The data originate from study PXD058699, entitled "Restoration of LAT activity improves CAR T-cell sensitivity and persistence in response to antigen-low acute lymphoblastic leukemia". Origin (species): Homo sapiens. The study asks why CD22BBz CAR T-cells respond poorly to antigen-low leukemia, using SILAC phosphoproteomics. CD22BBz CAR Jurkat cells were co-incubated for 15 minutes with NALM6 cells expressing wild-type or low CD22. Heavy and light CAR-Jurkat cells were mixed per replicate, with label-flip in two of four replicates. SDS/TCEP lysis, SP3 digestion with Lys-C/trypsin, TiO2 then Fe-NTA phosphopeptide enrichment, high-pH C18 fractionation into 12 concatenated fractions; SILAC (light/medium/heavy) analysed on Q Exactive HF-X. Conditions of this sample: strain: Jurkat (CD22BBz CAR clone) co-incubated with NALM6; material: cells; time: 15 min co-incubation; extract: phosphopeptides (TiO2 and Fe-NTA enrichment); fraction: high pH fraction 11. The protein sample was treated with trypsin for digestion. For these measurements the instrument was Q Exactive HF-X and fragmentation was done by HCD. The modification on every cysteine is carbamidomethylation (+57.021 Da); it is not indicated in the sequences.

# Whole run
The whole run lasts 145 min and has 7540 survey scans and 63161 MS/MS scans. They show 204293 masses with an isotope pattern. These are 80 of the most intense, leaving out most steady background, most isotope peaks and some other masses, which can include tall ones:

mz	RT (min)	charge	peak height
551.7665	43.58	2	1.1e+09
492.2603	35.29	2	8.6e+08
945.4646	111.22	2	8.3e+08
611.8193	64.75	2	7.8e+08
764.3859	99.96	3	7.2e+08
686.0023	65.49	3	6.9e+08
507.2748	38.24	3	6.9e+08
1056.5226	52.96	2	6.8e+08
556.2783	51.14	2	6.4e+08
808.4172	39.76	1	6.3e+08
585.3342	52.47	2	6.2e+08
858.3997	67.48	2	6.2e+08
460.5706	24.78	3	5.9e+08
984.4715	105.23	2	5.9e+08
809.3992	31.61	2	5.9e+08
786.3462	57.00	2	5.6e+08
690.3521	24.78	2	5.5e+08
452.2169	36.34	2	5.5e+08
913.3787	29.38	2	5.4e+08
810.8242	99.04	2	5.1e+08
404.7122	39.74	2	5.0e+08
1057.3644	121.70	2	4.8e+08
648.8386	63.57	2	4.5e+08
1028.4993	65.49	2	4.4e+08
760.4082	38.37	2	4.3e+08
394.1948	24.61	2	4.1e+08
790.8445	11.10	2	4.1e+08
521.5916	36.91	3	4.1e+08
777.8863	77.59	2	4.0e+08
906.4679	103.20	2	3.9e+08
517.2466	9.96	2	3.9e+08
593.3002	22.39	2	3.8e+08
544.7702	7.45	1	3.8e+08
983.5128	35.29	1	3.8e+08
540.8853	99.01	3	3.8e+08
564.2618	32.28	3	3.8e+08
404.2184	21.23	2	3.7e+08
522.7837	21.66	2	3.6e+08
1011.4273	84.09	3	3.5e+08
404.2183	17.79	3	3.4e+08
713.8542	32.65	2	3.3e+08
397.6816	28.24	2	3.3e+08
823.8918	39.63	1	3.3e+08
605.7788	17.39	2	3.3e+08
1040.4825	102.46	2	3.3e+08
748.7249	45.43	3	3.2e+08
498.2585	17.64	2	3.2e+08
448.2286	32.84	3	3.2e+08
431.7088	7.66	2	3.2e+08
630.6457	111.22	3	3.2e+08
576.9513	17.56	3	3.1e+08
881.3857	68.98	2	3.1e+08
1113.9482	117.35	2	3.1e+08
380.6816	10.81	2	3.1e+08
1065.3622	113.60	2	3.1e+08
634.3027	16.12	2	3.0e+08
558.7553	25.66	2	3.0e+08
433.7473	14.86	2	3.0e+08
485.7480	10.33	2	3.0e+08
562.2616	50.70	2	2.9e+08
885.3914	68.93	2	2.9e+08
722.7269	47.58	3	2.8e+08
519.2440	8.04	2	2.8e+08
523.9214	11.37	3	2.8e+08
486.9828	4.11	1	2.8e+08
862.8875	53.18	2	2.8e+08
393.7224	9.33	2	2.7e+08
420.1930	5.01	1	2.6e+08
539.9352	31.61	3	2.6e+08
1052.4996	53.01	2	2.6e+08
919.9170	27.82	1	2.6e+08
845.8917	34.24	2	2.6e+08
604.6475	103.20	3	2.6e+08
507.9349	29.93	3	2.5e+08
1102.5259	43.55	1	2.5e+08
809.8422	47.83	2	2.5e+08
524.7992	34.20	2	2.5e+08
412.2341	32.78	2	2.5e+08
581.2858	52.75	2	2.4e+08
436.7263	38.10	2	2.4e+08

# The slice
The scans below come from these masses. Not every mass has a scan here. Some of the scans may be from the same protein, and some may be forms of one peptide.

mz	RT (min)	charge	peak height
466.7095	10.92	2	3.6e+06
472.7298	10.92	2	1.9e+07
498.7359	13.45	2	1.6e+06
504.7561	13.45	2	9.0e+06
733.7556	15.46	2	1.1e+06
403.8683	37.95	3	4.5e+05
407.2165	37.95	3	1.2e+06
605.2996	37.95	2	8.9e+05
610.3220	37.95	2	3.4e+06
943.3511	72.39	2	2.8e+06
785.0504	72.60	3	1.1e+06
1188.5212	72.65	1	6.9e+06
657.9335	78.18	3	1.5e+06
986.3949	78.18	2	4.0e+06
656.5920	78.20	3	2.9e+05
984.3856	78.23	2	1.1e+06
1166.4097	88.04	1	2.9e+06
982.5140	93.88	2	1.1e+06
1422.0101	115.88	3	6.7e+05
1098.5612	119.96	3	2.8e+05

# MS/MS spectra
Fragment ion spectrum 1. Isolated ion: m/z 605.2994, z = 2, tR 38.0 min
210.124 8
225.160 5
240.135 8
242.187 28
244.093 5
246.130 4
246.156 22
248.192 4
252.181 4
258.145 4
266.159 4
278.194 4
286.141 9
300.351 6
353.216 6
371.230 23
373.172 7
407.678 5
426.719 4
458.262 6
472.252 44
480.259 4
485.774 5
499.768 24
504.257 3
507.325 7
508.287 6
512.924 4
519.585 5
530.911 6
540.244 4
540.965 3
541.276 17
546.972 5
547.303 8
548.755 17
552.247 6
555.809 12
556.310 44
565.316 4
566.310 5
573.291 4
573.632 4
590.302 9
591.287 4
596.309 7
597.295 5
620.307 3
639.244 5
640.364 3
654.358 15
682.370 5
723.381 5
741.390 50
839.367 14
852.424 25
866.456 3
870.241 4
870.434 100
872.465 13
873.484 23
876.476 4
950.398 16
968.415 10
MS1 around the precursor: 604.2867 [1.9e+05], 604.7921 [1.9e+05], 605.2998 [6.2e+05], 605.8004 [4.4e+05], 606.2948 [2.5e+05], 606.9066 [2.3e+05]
Likeliest peptide: LKESIS[Phospho]PEAR
Confidence in the match: almost certain
Protein: Protein FAM217B (FAM217B, Q9NTX9)
Peak assignments: 225.160 = b2-NH3 | 240.135 = internal KE-H2O | 242.187 = b2 | 246.156 = y2 | 258.145 = internal KE | 353.216 = b3-H2O | 371.230 = b3 | 458.262 = b4 | 472.252 = y4 | 499.768 = y9-H3PO4++ | 540.244 = y9-NH3++ | 541.276 = y5-H3PO4 | 548.755 = y9++ | 556.310 = precursor-H3PO4++ | 640.364 = b6-H3PO4 | 654.358 = y6-H3PO4 | 741.390 = y7-H3PO4 | 839.367 = y7 | 866.456 = b8-H3PO4 | 870.434 = y8-H3PO4 | 950.398 = y8-H2O | 968.415 = y8

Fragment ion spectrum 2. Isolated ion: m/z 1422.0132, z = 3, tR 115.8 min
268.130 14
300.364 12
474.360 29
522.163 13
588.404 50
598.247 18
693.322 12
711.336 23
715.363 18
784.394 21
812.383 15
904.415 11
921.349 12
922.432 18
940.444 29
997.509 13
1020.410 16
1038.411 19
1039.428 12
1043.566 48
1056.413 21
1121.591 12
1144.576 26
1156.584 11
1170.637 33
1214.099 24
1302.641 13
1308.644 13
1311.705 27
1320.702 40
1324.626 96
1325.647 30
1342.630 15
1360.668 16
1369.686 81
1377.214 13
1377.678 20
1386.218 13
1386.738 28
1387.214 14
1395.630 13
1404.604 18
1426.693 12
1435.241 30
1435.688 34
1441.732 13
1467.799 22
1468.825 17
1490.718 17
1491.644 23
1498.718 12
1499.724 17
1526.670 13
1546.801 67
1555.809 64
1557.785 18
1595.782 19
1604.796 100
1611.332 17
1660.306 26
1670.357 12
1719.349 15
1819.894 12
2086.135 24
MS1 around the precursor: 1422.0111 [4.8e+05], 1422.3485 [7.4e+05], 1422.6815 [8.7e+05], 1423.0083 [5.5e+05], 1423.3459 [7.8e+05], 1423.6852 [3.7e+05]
Likeliest peptide: SSS[Phospho]PTSSLTQPIEMPTLSSS[Phospho]PTEER[Label:13C(6)]PTVGPGQQDNPLLK[Label:2H(4)]
Confidence in the match: about even
Other contenders: S[Phospho]SSPTSSLTQPIEMPTLSSS[Phospho]PTEER[Label:13C(6)]PTVGPGQQDNPLLK[Label:2H(4)] (less likely); SS[Phospho]SPTSSLTQPIEMPTLSSS[Phospho]PTEER[Label:13C(6)]PTVGPGQQDNPLLK[Label:2H(4)] (less likely); SSS[Phospho]PTSSLTQPIEMPTLSS[Phospho]SPTEER[Label:13C(6)]PTVGPGQQDNPLLK[Label:2H(4)] (less likely)
The site of the modification is ambiguous.
Protein: Lysine-specific demethylase 3B (KDM3B, Q7LBC6), if the peptide is right
Peak assignments for the leading candidate: 474.360 = y4 | 522.163 = b5-H2O | 588.404 = y5 | 1038.411 = b10-H2O | 1043.566 = y19++ | 1056.413 = b10 | 1121.591 = y21-H3PO4++ | 1170.637 = y11 | 1214.099 = y22++ | 1320.702 = y25-H3PO4++ | 1360.668 = y25-H2O++ | 1369.686 = y25++ | 1386.218 = y26-H3PO4++ | 1395.630 = b13 | 1426.693 = y26-NH3++ | 1467.799 = y14 | 1490.718 = y27-H2O++ | 1498.718 = b28-H3PO4++ | 1499.724 = y27++ | 1526.670 = b14 | 1555.809 = y29-H3PO4++ | 1595.782 = y29-H2O++ | 1604.796 = y29++ | 1660.306 = y30-NH3++ | 1670.357 = y31-H3PO4++ | 1719.349 = y31++ | 2086.135 = y19

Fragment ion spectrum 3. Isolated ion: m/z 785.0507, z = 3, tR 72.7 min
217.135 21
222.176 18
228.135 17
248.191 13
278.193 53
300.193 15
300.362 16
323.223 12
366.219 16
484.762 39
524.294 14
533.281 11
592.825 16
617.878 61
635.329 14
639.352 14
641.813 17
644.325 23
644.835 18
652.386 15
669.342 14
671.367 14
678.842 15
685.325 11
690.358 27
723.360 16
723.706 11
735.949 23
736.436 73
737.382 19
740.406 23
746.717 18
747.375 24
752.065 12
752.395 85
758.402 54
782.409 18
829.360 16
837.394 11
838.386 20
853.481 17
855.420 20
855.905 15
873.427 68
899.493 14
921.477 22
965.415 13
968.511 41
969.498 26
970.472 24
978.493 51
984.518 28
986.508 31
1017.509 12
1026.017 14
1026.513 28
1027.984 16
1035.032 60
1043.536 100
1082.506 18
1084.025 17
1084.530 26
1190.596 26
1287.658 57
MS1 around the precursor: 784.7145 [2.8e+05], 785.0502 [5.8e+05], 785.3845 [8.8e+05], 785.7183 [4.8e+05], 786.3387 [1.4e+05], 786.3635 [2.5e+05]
Likeliest peptide: SVLNK[Label:2H(4)]ESHS[Phospho]PFGLDSFNSTAK[Label:2H(4)]
Confidence in the match: almost certain
Protein: Lysine-specific demethylase 3B (KDM3B, Q7LBC6)
Peak assignments: 222.176 = y2 | 228.135 = internal LN | 300.193 = b3 | 323.223 = y3 | 484.762 = b9-H3PO4++ | 524.294 = y5 | 533.281 = b10-H3PO4++ | 635.329 = b12-H3PO4++ | 644.325 = y12++ | 671.367 = y6 | 678.842 = y13-H3PO4++ | 685.325 = y18+++ | 747.375 = y14-H3PO4++ | 752.395 = precursor-H3PO4+++ | 758.402 = y7 | 855.420 = y8-H2O | 873.427 = y8 | 899.493 = b8 | 921.477 = y17-H3PO4++ | 968.511 = b9-H3PO4 | 969.498 = y9-NH3 | 970.472 = y17++ | 978.493 = y18-H3PO4++ | 986.508 = y9 | 1017.509 = b19-H3PO4++ | 1026.513 = y10-NH3 | 1035.032 = y19-H3PO4++ | 1043.536 = y10 | 1084.025 = y19++ | 1084.530 = y19++ M+1 | 1190.596 = y11 | 1287.658 = y12

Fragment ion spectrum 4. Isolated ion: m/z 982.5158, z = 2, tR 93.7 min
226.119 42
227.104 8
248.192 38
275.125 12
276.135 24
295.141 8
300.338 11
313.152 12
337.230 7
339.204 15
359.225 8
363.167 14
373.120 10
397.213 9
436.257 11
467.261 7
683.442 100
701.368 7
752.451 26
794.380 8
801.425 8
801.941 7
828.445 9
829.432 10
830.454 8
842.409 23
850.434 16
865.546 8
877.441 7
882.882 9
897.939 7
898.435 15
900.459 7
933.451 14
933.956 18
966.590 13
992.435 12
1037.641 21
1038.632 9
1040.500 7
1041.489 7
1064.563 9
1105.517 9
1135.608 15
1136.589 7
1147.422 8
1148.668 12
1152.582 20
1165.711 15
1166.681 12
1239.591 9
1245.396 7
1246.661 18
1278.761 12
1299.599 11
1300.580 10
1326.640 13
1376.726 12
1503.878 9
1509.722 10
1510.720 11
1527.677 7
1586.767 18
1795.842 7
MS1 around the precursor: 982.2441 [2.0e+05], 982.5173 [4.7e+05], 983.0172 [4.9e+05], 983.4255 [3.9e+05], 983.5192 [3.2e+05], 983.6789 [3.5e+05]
Likeliest peptide: FQSPQIQATIS[Phospho]PPLQPK[Label:2H(4)]
Confidence in the match: almost certain
Protein: ATP-dependent RNA helicase DHX29 (DHX29, Q7Z478)
Peak assignments: 226.119 = internal PQ | 248.192 = y2 | 276.135 = b2 | 295.141 = internal QSP-H2O | 313.152 = internal QSP | 339.204 = internal PQI | 359.225 = y3-NH3 | 363.167 = b3 | 436.257 = internal PPLQ | 467.261 = internal PQIQ | 683.442 = y6 | 701.368 = b6 | 752.451 = y7-H3PO4 | 801.425 = y14++ | 829.432 = b7 | 850.434 = y7 | 865.546 = y8-H3PO4 | 900.459 = b8 | 966.590 = y9-H3PO4 | 1037.641 = y10-H3PO4 | 1064.563 = y9 | 1135.608 = y10 | 1246.661 = y11-NH3 | 1278.761 = y12-H3PO4 | 1376.726 = y12 | 1503.878 = y14-H3PO4 | 1795.842 = b16-H2O

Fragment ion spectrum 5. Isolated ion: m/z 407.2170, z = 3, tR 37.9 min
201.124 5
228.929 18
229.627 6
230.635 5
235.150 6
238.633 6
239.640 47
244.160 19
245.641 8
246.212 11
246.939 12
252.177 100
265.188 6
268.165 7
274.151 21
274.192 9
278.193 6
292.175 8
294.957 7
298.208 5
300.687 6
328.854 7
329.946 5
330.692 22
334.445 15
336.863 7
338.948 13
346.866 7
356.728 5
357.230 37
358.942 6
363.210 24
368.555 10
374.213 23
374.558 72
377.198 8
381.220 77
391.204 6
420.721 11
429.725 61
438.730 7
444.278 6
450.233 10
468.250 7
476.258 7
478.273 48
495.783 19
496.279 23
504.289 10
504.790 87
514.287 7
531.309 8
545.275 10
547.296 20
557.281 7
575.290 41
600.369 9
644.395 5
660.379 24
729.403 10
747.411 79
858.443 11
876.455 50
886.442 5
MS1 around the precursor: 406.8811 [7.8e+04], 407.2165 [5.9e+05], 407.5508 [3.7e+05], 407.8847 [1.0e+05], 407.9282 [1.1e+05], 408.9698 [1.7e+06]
Likeliest peptide: LK[Label:2H(4)]ESIS[Phospho]PEAR[Label:13C(6)]
Confidence in the match: almost certain
Protein: Protein FAM217B (FAM217B, Q9NTX9)
Peak assignments: 201.124 = internal SI | 230.635 = y4-H2O++ | 235.150 = y2-NH3 | 239.640 = y4++ | 246.212 = b2 | 252.177 = y2 | 274.151 = y5-H3PO4++ | 330.692 = y6-H3PO4++ | 363.210 = y3-H2O | 374.213 = y7-H3PO4++ | 374.558 = precursor-H3PO4+++ | 381.220 = y3 | 438.730 = y8-H3PO4++ | 444.278 = b4-H2O | 478.273 = y4 | 504.790 = y9-H3PO4++ | 547.296 = y5-H3PO4 | 644.395 = b6-H3PO4 | 660.379 = y6-H3PO4 | 747.411 = y7-H3PO4 | 876.455 = y8-H3PO4

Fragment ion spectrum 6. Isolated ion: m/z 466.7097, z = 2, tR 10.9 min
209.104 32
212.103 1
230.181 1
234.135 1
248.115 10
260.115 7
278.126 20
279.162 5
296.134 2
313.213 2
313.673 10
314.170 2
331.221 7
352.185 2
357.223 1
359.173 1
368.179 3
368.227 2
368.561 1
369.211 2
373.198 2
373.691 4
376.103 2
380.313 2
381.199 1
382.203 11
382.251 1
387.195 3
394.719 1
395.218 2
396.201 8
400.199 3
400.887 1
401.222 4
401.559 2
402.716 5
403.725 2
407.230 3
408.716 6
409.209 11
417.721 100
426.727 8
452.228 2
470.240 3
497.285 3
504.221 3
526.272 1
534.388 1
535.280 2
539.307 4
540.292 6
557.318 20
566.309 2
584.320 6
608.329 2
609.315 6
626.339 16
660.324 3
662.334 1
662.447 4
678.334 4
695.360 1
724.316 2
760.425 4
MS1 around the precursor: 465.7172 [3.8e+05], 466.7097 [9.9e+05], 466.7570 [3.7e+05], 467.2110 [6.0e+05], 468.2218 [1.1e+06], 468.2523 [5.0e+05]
Likeliest peptide: AHS[Phospho]PERR
Confidence in the match: almost certain
Protein: Splicing factor, suppressor of white-apricot homolog (SFSWAP, Q12872) (or a close relative)
Peak assignments: 209.104 = b2 | 278.126 = b3-H3PO4 | 279.162 = y4++ | 313.213 = y2-H2O | 313.673 = y5-H3PO4++ | 331.221 = y2 | 376.103 = b3 | 382.203 = y6-H3PO4++ | 417.721 = precursor-H3PO4++ | 504.221 = b5-H3PO4 | 539.307 = y4-H2O | 540.292 = y4-NH3 | 557.318 = y4 | 626.339 = y5-H3PO4 | 660.324 = b6-H3PO4 | 724.316 = y5

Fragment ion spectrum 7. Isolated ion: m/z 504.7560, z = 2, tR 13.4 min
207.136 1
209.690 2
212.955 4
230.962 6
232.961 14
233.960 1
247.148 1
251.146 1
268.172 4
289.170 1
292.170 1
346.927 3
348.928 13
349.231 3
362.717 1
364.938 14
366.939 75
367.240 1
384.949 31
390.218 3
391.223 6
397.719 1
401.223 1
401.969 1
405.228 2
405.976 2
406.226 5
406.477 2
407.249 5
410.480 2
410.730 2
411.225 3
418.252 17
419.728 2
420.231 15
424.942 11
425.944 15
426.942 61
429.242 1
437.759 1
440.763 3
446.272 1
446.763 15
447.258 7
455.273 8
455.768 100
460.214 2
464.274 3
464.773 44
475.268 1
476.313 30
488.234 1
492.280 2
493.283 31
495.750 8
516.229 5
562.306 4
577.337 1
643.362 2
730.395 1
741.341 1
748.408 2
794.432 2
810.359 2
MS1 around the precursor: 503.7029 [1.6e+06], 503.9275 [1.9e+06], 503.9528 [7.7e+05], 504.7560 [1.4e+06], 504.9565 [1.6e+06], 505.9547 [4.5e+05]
Likeliest peptide: VSR[Label:13C(6)]S[Phospho]PGASR[Label:13C(6)]
Confidence in the match: almost certain
Protein: Splicing factor, suppressor of white-apricot homolog (SFSWAP, Q12872)
Peak assignments: 247.148 = y5++ | 251.146 = y2-NH3 | 268.172 = y2 | 349.231 = b3 | 362.717 = y7-H3PO4++ | 418.252 = b4-H3PO4 | 455.768 = precursor-H3PO4++ | 488.234 = a4 | 493.283 = y5 | 495.750 = precursor-H2O++ | 516.229 = b4 | 562.306 = y6-H3PO4 | 643.362 = b7-H3PO4 | 730.395 = b8-H3PO4 | 741.341 = b7 | 810.359 = b8-H2O

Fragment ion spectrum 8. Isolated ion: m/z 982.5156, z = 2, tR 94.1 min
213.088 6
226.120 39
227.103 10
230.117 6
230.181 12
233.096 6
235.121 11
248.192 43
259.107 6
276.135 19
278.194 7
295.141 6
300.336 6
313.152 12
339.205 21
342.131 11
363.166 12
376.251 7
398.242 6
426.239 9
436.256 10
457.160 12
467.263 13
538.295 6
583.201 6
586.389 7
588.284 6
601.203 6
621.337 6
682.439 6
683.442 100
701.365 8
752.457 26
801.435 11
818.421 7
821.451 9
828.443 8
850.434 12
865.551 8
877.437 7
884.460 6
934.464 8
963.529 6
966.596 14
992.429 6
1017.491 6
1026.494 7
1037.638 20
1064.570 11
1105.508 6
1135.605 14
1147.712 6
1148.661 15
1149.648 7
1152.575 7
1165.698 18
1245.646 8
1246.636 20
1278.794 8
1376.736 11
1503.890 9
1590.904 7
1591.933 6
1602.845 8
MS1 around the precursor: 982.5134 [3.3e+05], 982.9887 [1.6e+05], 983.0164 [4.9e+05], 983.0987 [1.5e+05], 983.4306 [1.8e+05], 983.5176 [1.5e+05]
Same precursor as scan 4 and at about the same time. Recurring here: that scan's b6, y2, y6, y7, y9, y10, y12 and y14++.
Likeliest peptide: FQSPQIQATIS[Phospho]PPLQPK[Label:2H(4)]
Confidence in the match: almost certain
Protein: ATP-dependent RNA helicase DHX29 (DHX29, Q7Z478)
Peak assignments: 226.120 = internal PQ | 230.181 = y2-H2O | 248.192 = y2 | 259.107 = b2-NH3 | 276.135 = b2 | 295.141 = internal QSP-H2O | 313.152 = internal QSP | 339.205 = internal PQI | 363.166 = b3 | 376.251 = y3 | 426.239 = internal SPQI | 436.256 = internal PPLQ | 467.263 = internal PQIQ | 586.389 = y5 | 588.284 = b5 | 683.442 = y6 | 701.365 = b6 | 752.457 = y7-H3PO4 | 801.435 = y14++ | 850.434 = y7 | 865.551 = y8-H3PO4 | 963.529 = y8 | 966.596 = y9-H3PO4 | 1037.638 = y10-H3PO4 | 1064.570 = y9 | 1135.605 = y10 | 1165.698 = y11-H3PO4 | 1245.646 = y11-H2O | 1246.636 = y11-NH3 | 1278.794 = y12-H3PO4 | 1376.736 = y12 | 1503.890 = y14-H3PO4 | 1590.904 = y15-H3PO4

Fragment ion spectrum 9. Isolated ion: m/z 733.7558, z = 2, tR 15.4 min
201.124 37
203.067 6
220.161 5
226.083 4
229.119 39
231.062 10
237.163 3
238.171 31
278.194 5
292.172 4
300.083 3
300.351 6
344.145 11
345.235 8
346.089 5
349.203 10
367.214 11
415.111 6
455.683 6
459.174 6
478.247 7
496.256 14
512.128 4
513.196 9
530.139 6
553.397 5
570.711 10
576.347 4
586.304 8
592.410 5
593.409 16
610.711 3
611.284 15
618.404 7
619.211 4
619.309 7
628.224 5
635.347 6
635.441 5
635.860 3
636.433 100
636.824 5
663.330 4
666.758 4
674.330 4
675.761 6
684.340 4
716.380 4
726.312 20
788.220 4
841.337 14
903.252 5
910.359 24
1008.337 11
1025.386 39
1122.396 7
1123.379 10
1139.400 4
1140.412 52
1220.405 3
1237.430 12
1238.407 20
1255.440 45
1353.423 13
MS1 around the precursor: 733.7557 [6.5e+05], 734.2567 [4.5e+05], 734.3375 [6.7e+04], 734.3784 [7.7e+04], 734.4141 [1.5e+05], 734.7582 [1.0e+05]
Likeliest peptide: LDDDS[Phospho]DDDEESK[Label:2H(4)]
Confidence in the match: almost certain
Protein: Splicing factor, suppressor of white-apricot homolog (SFSWAP, Q12872)
Peak assignments: 201.124 = a2 | 203.067 = internal DD-CO | 220.161 = y2-H2O | 229.119 = b2 | 231.062 = internal DD | 238.171 = y2 | 344.145 = b3 | 346.089 = internal DDD | 349.203 = y3-H2O | 367.214 = y3 | 455.683 = y8-H3PO4++ | 459.174 = b4 | 478.247 = y4-H2O | 496.256 = y4 | 513.196 = y9-H3PO4++ | 570.711 = y10-H3PO4++ | 611.284 = y5 | 628.224 = y11-H3PO4++ | 726.312 = y6 | 841.337 = y7 | 910.359 = y8-H3PO4 | 1008.337 = y8 | 1025.386 = y9-H3PO4 | 1140.412 = y10-H3PO4 | 1255.440 = y11-H3PO4 | 1353.423 = y11

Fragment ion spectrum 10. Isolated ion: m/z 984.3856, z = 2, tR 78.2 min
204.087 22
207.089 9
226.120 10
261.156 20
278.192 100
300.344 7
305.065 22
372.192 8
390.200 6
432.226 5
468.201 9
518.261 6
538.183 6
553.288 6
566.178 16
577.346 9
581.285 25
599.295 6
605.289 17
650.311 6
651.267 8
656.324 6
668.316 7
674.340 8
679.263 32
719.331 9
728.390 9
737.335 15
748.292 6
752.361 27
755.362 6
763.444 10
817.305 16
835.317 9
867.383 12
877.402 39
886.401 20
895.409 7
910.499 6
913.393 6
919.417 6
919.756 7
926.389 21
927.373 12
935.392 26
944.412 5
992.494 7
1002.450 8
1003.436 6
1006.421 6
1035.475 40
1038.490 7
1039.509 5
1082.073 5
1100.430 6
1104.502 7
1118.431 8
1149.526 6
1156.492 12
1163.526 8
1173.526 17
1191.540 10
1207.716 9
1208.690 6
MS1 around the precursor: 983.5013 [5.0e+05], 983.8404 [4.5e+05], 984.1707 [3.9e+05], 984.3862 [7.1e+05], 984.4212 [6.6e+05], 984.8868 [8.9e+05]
Likeliest peptide: HS[Phospho]GGFLSS[Phospho]PADFSQENK
Confidence in the match: almost certain
Protein: Lysine-specific demethylase 3B (KDM3B, Q7LBC6)
Peak assignments: 207.089 = b2-H3PO4 | 261.156 = y2 | 305.065 = b2 | 372.192 = y3-H2O | 390.200 = y3 | 468.201 = b5-H3PO4 | 518.261 = y4 | 538.183 = a5 | 566.178 = b5 | 581.285 = b6-H3PO4 | 605.289 = y5 | 651.267 = a6 | 668.316 = b7-H3PO4 | 679.263 = b6 | 752.361 = y6 | 835.317 = b8-H3PO4 | 867.383 = y7 | 935.392 = precursor-H3PO4++ | 1035.475 = y9 | 1104.502 = y10-H3PO4 | 1118.431 = b11-H3PO4 | 1191.540 = y11-H3PO4

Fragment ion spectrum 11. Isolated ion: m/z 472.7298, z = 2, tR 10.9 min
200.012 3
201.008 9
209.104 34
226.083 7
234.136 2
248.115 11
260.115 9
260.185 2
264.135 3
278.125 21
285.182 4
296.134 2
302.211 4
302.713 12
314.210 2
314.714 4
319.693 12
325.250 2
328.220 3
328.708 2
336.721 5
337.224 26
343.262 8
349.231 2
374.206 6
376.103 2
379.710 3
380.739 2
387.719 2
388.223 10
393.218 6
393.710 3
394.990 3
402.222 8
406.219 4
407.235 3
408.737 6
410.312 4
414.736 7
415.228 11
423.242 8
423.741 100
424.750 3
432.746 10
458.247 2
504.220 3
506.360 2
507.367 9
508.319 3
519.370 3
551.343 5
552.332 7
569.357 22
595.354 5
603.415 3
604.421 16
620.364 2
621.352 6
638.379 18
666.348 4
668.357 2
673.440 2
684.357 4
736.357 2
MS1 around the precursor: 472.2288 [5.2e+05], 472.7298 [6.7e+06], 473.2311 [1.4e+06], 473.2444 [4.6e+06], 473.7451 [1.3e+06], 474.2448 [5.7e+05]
Compared with scan 6, the neutral mass is about 12.04 Da heavier. Recurring here: scan 6's b2 and b3. Moved by the same mass, divided by the ion's charge: scan 6's y2 to 343.262, y4 to 569.357, y4++ to 285.182, y5 to 736.357.
Likeliest peptide: AHS[Phospho]PER[Label:13C(6)]R[Label:13C(6)]
Confidence in the match: almost certain
Protein: Splicing factor, suppressor of white-apricot homolog (SFSWAP, Q12872) (or a close relative)
Peak assignments: 209.104 = b2 | 278.125 = b3-H3PO4 | 285.182 = y4++ | 319.693 = y5-H3PO4++ | 325.250 = y2-H2O | 343.262 = y2 | 376.103 = b3 | 388.223 = y6-H3PO4++ | 423.741 = precursor-H3PO4++ | 504.220 = b5-H3PO4 | 551.343 = y4-H2O | 552.332 = y4-NH3 | 569.357 = y4 | 638.379 = y5-H3PO4 | 666.348 = b6-H3PO4 | 736.357 = y5

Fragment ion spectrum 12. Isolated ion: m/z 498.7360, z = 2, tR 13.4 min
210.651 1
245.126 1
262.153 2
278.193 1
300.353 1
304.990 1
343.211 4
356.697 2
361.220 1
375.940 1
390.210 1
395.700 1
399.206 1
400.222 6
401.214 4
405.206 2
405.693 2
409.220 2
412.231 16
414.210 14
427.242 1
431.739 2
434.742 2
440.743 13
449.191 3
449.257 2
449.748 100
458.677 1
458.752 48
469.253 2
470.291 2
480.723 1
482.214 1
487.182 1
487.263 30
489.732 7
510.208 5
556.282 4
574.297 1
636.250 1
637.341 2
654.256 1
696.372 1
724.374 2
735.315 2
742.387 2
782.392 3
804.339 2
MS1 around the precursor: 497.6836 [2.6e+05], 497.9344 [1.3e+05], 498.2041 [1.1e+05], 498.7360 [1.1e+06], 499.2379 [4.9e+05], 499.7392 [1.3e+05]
Likeliest peptide: VSRS[Phospho]PGASR
Confidence in the match: almost certain
Protein: Splicing factor, suppressor of white-apricot homolog (SFSWAP, Q12872)
Peak assignments: 245.126 = y2-NH3 | 262.153 = y2 | 343.211 = b3 | 356.697 = y7-H3PO4++ | 390.210 = y4 | 412.231 = b4-H3PO4 | 449.748 = precursor-H3PO4++ | 469.253 = y5-H2O | 482.214 = a4 | 487.263 = y5 | 489.732 = precursor-H2O++ | 510.208 = b4 | 556.282 = y6-H3PO4 | 636.250 = y6-H2O | 637.341 = b7-H3PO4 | 654.256 = y6 | 724.374 = b8-H3PO4 | 735.315 = b7 | 804.339 = b8-H2O

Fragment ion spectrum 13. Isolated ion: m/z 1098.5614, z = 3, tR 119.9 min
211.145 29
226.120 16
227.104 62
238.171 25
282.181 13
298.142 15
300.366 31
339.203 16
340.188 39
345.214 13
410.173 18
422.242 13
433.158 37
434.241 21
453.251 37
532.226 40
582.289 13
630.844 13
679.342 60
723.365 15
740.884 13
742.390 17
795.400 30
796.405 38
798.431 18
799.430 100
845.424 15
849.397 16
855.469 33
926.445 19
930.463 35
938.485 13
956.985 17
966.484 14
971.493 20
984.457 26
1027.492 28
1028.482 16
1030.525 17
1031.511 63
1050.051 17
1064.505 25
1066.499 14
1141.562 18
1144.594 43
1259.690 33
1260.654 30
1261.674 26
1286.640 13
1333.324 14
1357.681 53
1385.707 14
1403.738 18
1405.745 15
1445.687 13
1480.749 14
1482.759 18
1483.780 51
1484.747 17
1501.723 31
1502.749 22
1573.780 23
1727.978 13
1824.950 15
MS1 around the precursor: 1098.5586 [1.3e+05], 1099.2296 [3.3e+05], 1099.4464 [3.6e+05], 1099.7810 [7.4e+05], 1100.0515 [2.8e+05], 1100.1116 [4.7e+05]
Likeliest peptide: TSEDVPQINPSTSLPLIGSPPVTSS[Phospho]QVMLSK[Label:2H(4)]
Confidence in the match: about even
Other contenders: TSEDVPQINPSTSLPLIGSPPVTS[Phospho]SQVMLSK[Label:2H(4)] (less likely); TSEDVPQINPSTSLPLIGSPPVT[Phospho]SSQVMLSK[Label:2H(4)] (less likely)
The site of the modification is ambiguous.
Protein: Zinc finger protein 280C (ZNF280C, Q8ND82)
Peak assignments for the leading candidate: 238.171 = y2 | 282.181 = y5-H2O++ | 339.203 = internal PQI | 433.158 = b4 | 532.226 = b5 | 582.289 = y10++ | 679.342 = y12++ | 984.457 = b9 | 1064.505 = y9 | 1259.690 = y12-H3PO4 | 1260.654 = y24-NH3++ | 1357.681 = y12 | 1501.723 = y14 | 1824.950 = y17

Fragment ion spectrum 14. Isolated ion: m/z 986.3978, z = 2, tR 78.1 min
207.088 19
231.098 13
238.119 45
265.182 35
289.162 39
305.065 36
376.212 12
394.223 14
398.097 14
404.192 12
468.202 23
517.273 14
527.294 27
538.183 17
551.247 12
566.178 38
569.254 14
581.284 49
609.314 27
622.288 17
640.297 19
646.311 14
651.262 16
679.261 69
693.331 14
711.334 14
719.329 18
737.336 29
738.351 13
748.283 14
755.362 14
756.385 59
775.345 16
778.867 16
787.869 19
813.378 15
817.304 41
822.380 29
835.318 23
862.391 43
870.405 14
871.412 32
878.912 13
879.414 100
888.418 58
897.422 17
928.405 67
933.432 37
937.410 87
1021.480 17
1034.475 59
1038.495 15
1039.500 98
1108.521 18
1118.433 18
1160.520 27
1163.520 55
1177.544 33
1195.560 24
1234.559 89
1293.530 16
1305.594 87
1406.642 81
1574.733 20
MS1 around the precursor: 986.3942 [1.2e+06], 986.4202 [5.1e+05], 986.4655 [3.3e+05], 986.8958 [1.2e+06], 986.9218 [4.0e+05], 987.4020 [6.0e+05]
Compared with scan 10, this peptide measures about 4.02 Da heavier. The peaks in common include scan 10's b2, b5 and b6. Moved by the same mass: that scan's y2 to 265.182, y3 to 394.223, y5 to 609.314, y6 to 756.385, y7 to 871.412.
Likeliest peptide: HS[Phospho]GGFLSS[Phospho]PADFSQENK[Label:2H(4)]
Confidence in the match: highly likely
Other contenders: HS[Phospho]GGFLS[Phospho]SPADFSQENK[Label:2H(4)] (less likely)
The site of the modification is ambiguous.
Protein: Lysine-specific demethylase 3B (KDM3B, Q7LBC6)
Peak assignments for the leading candidate: 207.088 = b2-H3PO4 | 265.182 = y2 | 305.065 = b2 | 376.212 = y3-H2O | 394.223 = y3 | 468.202 = b5-H3PO4 | 538.183 = a5 | 566.178 = b5 | 581.284 = b6-H3PO4 | 609.314 = y5 | 679.261 = b6 | 748.283 = b7-H2O | 756.385 = y6 | 835.318 = b8-H3PO4 | 871.412 = y7 | 937.410 = precursor-H3PO4++ | 1039.500 = y9 | 1108.521 = y10-H3PO4 | 1118.433 = b11-H3PO4 | 1195.560 = y11-H3PO4 | 1293.530 = y11

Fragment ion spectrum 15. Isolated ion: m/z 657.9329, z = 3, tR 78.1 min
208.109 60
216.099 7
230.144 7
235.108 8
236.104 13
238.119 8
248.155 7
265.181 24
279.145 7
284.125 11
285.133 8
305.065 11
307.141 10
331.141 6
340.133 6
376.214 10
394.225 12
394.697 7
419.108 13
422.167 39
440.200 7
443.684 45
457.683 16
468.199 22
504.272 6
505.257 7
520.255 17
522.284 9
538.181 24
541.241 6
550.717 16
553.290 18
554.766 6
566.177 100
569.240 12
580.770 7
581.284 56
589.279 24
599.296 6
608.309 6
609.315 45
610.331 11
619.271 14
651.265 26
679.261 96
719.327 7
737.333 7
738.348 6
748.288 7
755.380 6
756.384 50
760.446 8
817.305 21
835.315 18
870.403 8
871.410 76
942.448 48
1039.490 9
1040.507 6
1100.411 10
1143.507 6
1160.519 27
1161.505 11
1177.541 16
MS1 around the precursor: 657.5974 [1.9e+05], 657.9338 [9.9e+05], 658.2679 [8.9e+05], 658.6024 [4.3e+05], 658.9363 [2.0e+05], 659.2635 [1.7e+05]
The same neutral mass as scan 14, in a different charge state and at about the same time. The peaks in common include scan 14's b2, b5, b6, y2, y3, y5, y6 and y7.
Likeliest peptide: HS[Phospho]GGFLSS[Phospho]PADFSQENK[Label:2H(4)]
Confidence in the match: highly likely
Other contenders: HS[Phospho]GGFLS[Phospho]SPADFSQENK[Label:2H(4)] (less likely)
The site of the modification is ambiguous.
Protein: Lysine-specific demethylase 3B (KDM3B, Q7LBC6)
Peak assignments for the leading candidate: 216.099 = internal SQ | 235.108 = internal FS | 248.155 = y2-NH3 | 265.181 = y2 | 284.125 = internal PAD | 305.065 = b2 | 340.133 = b6++ | 376.214 = y3-H2O | 394.225 = y3 | 419.108 = b4 | 468.199 = b5-H3PO4 | 504.272 = y4-H2O | 505.257 = y4-NH3 | 520.255 = y9++ | 522.284 = y4 | 538.181 = a5 | 554.766 = y10-H3PO4++ | 566.177 = b5 | 581.284 = b6-H3PO4 | 609.315 = y5 | 651.265 = a6 | 679.261 = b6 | 748.288 = b7-H2O | 756.384 = y6 | 835.315 = b8-H3PO4 | 871.410 = y7 | 942.448 = y8

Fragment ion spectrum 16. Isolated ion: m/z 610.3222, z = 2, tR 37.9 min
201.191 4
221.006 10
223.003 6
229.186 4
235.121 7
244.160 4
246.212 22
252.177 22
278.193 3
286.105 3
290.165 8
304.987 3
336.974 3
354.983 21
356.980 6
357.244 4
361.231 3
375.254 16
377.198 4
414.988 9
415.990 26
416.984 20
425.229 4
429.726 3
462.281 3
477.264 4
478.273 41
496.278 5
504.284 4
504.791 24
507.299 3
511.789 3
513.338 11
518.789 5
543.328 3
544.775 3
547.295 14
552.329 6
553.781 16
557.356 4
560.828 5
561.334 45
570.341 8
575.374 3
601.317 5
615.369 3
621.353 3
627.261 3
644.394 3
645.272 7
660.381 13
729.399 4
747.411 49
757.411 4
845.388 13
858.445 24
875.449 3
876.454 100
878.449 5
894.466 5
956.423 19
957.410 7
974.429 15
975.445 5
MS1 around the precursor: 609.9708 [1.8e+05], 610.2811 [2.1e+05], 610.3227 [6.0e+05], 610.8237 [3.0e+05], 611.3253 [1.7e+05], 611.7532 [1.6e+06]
The same neutral mass as scan 5, in a different charge state and at about the same time. Shared peaks include that scan's b2, y2 and y4.
Likeliest peptide: LK[Label:2H(4)]ESIS[Phospho]PEAR[Label:13C(6)]
Confidence in the match: almost certain
Protein: Protein FAM217B (FAM217B, Q9NTX9)
Peak assignments: 229.186 = b2-NH3 | 246.212 = b2 | 252.177 = y2 | 357.244 = b3-H2O | 375.254 = b3 | 478.273 = y4 | 504.791 = y9-H3PO4++ | 544.775 = y9-H2O++ | 547.295 = y5-H3PO4 | 553.781 = y9++ | 557.356 = b5-H2O | 561.334 = precursor-H3PO4++ | 575.374 = b5 | 601.317 = precursor-H2O++ | 627.261 = y5-H2O | 644.394 = b6-H3PO4 | 645.272 = y5 | 660.381 = y6-H3PO4 | 747.411 = y7-H3PO4 | 845.388 = y7 | 876.454 = y8-H3PO4 | 956.423 = y8-H2O | 957.410 = y8-NH3 | 974.429 = y8

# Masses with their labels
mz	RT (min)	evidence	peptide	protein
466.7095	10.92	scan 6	AHS[Phospho]PERR	SFSWAP (or a close relative)
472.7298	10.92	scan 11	AHS[Phospho]PER[Label:13C(6)]R[Label:13C(6)]	SFSWAP (or a close relative)
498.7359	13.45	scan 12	VSRS[Phospho]PGASR	SFSWAP
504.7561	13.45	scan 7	VSR[Label:13C(6)]S[Phospho]PGASR[Label:13C(6)]	SFSWAP
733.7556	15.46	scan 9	LDDDS[Phospho]DDDEESK[Label:2H(4)]	SFSWAP
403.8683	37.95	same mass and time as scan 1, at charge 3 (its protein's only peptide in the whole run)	LKESIS[Phospho]PEAR	FAM217B (rests on one peptide)
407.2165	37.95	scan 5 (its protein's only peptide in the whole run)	LK[Label:2H(4)]ESIS[Phospho]PEAR[Label:13C(6)]	FAM217B (rests on one peptide)
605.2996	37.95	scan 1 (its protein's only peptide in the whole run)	LKESIS[Phospho]PEAR	FAM217B (rests on one peptide)
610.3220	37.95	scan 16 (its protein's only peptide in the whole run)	LK[Label:2H(4)]ESIS[Phospho]PEAR[Label:13C(6)]	FAM217B (rests on one peptide)
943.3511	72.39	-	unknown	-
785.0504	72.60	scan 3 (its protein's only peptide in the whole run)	SVLNK[Label:2H(4)]ESHS[Phospho]PFGLDSFNSTAK[Label:2H(4)]	KDM3B (rests on one peptide)
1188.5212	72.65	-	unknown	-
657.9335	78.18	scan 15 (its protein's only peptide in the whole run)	HS[Phospho]GGFLSS[Phospho]PADFSQENK[Label:2H(4)] (site uncertain)	KDM3B (rests on one peptide)
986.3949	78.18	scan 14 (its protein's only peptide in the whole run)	HS[Phospho]GGFLSS[Phospho]PADFSQENK[Label:2H(4)] (site uncertain)	KDM3B (rests on one peptide)
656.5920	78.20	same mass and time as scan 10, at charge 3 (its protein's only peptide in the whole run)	HS[Phospho]GGFLSS[Phospho]PADFSQENK	KDM3B (rests on one peptide)
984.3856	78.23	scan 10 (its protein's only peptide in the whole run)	HS[Phospho]GGFLSS[Phospho]PADFSQENK	KDM3B (rests on one peptide)
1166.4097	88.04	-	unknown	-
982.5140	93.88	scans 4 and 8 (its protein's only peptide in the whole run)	FQSPQIQATIS[Phospho]PPLQPK[Label:2H(4)]	DHX29 (rests on one peptide)
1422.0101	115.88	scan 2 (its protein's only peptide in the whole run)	SSS[Phospho]PTSSLTQPIEMPTLSSS[Phospho]PTEER[Label:13C(6)]PTVGPGQQDNPLLK[Label:2H(4)] (only a guess)	KDM3B, if the peptide is right (rests on one peptide)
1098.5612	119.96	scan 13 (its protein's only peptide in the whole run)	TSEDVPQINPSTSLPLIGSPPVTSS[Phospho]QVMLSK[Label:2H(4)] (site uncertain)	ZNF280C (rests on one peptide)

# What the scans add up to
- Scans 3, 10, 14 and 15: 2 peptides of Lysine-specific demethylase 3B (KDM3B, Q7LBC6). These scans cover residues 772-788 and 1245-1265 of its 1761 residues. Scan 2 may belong here too.
- Scans 6, 7, 9, 11 and 12: 3 peptides of Splicing factor, suppressor of white-apricot homolog (SFSWAP, Q12872). These scans cover residues 600-611, 813-819 and 831-839 of its 951 residues. 1 of the peptides could also come from a close relative.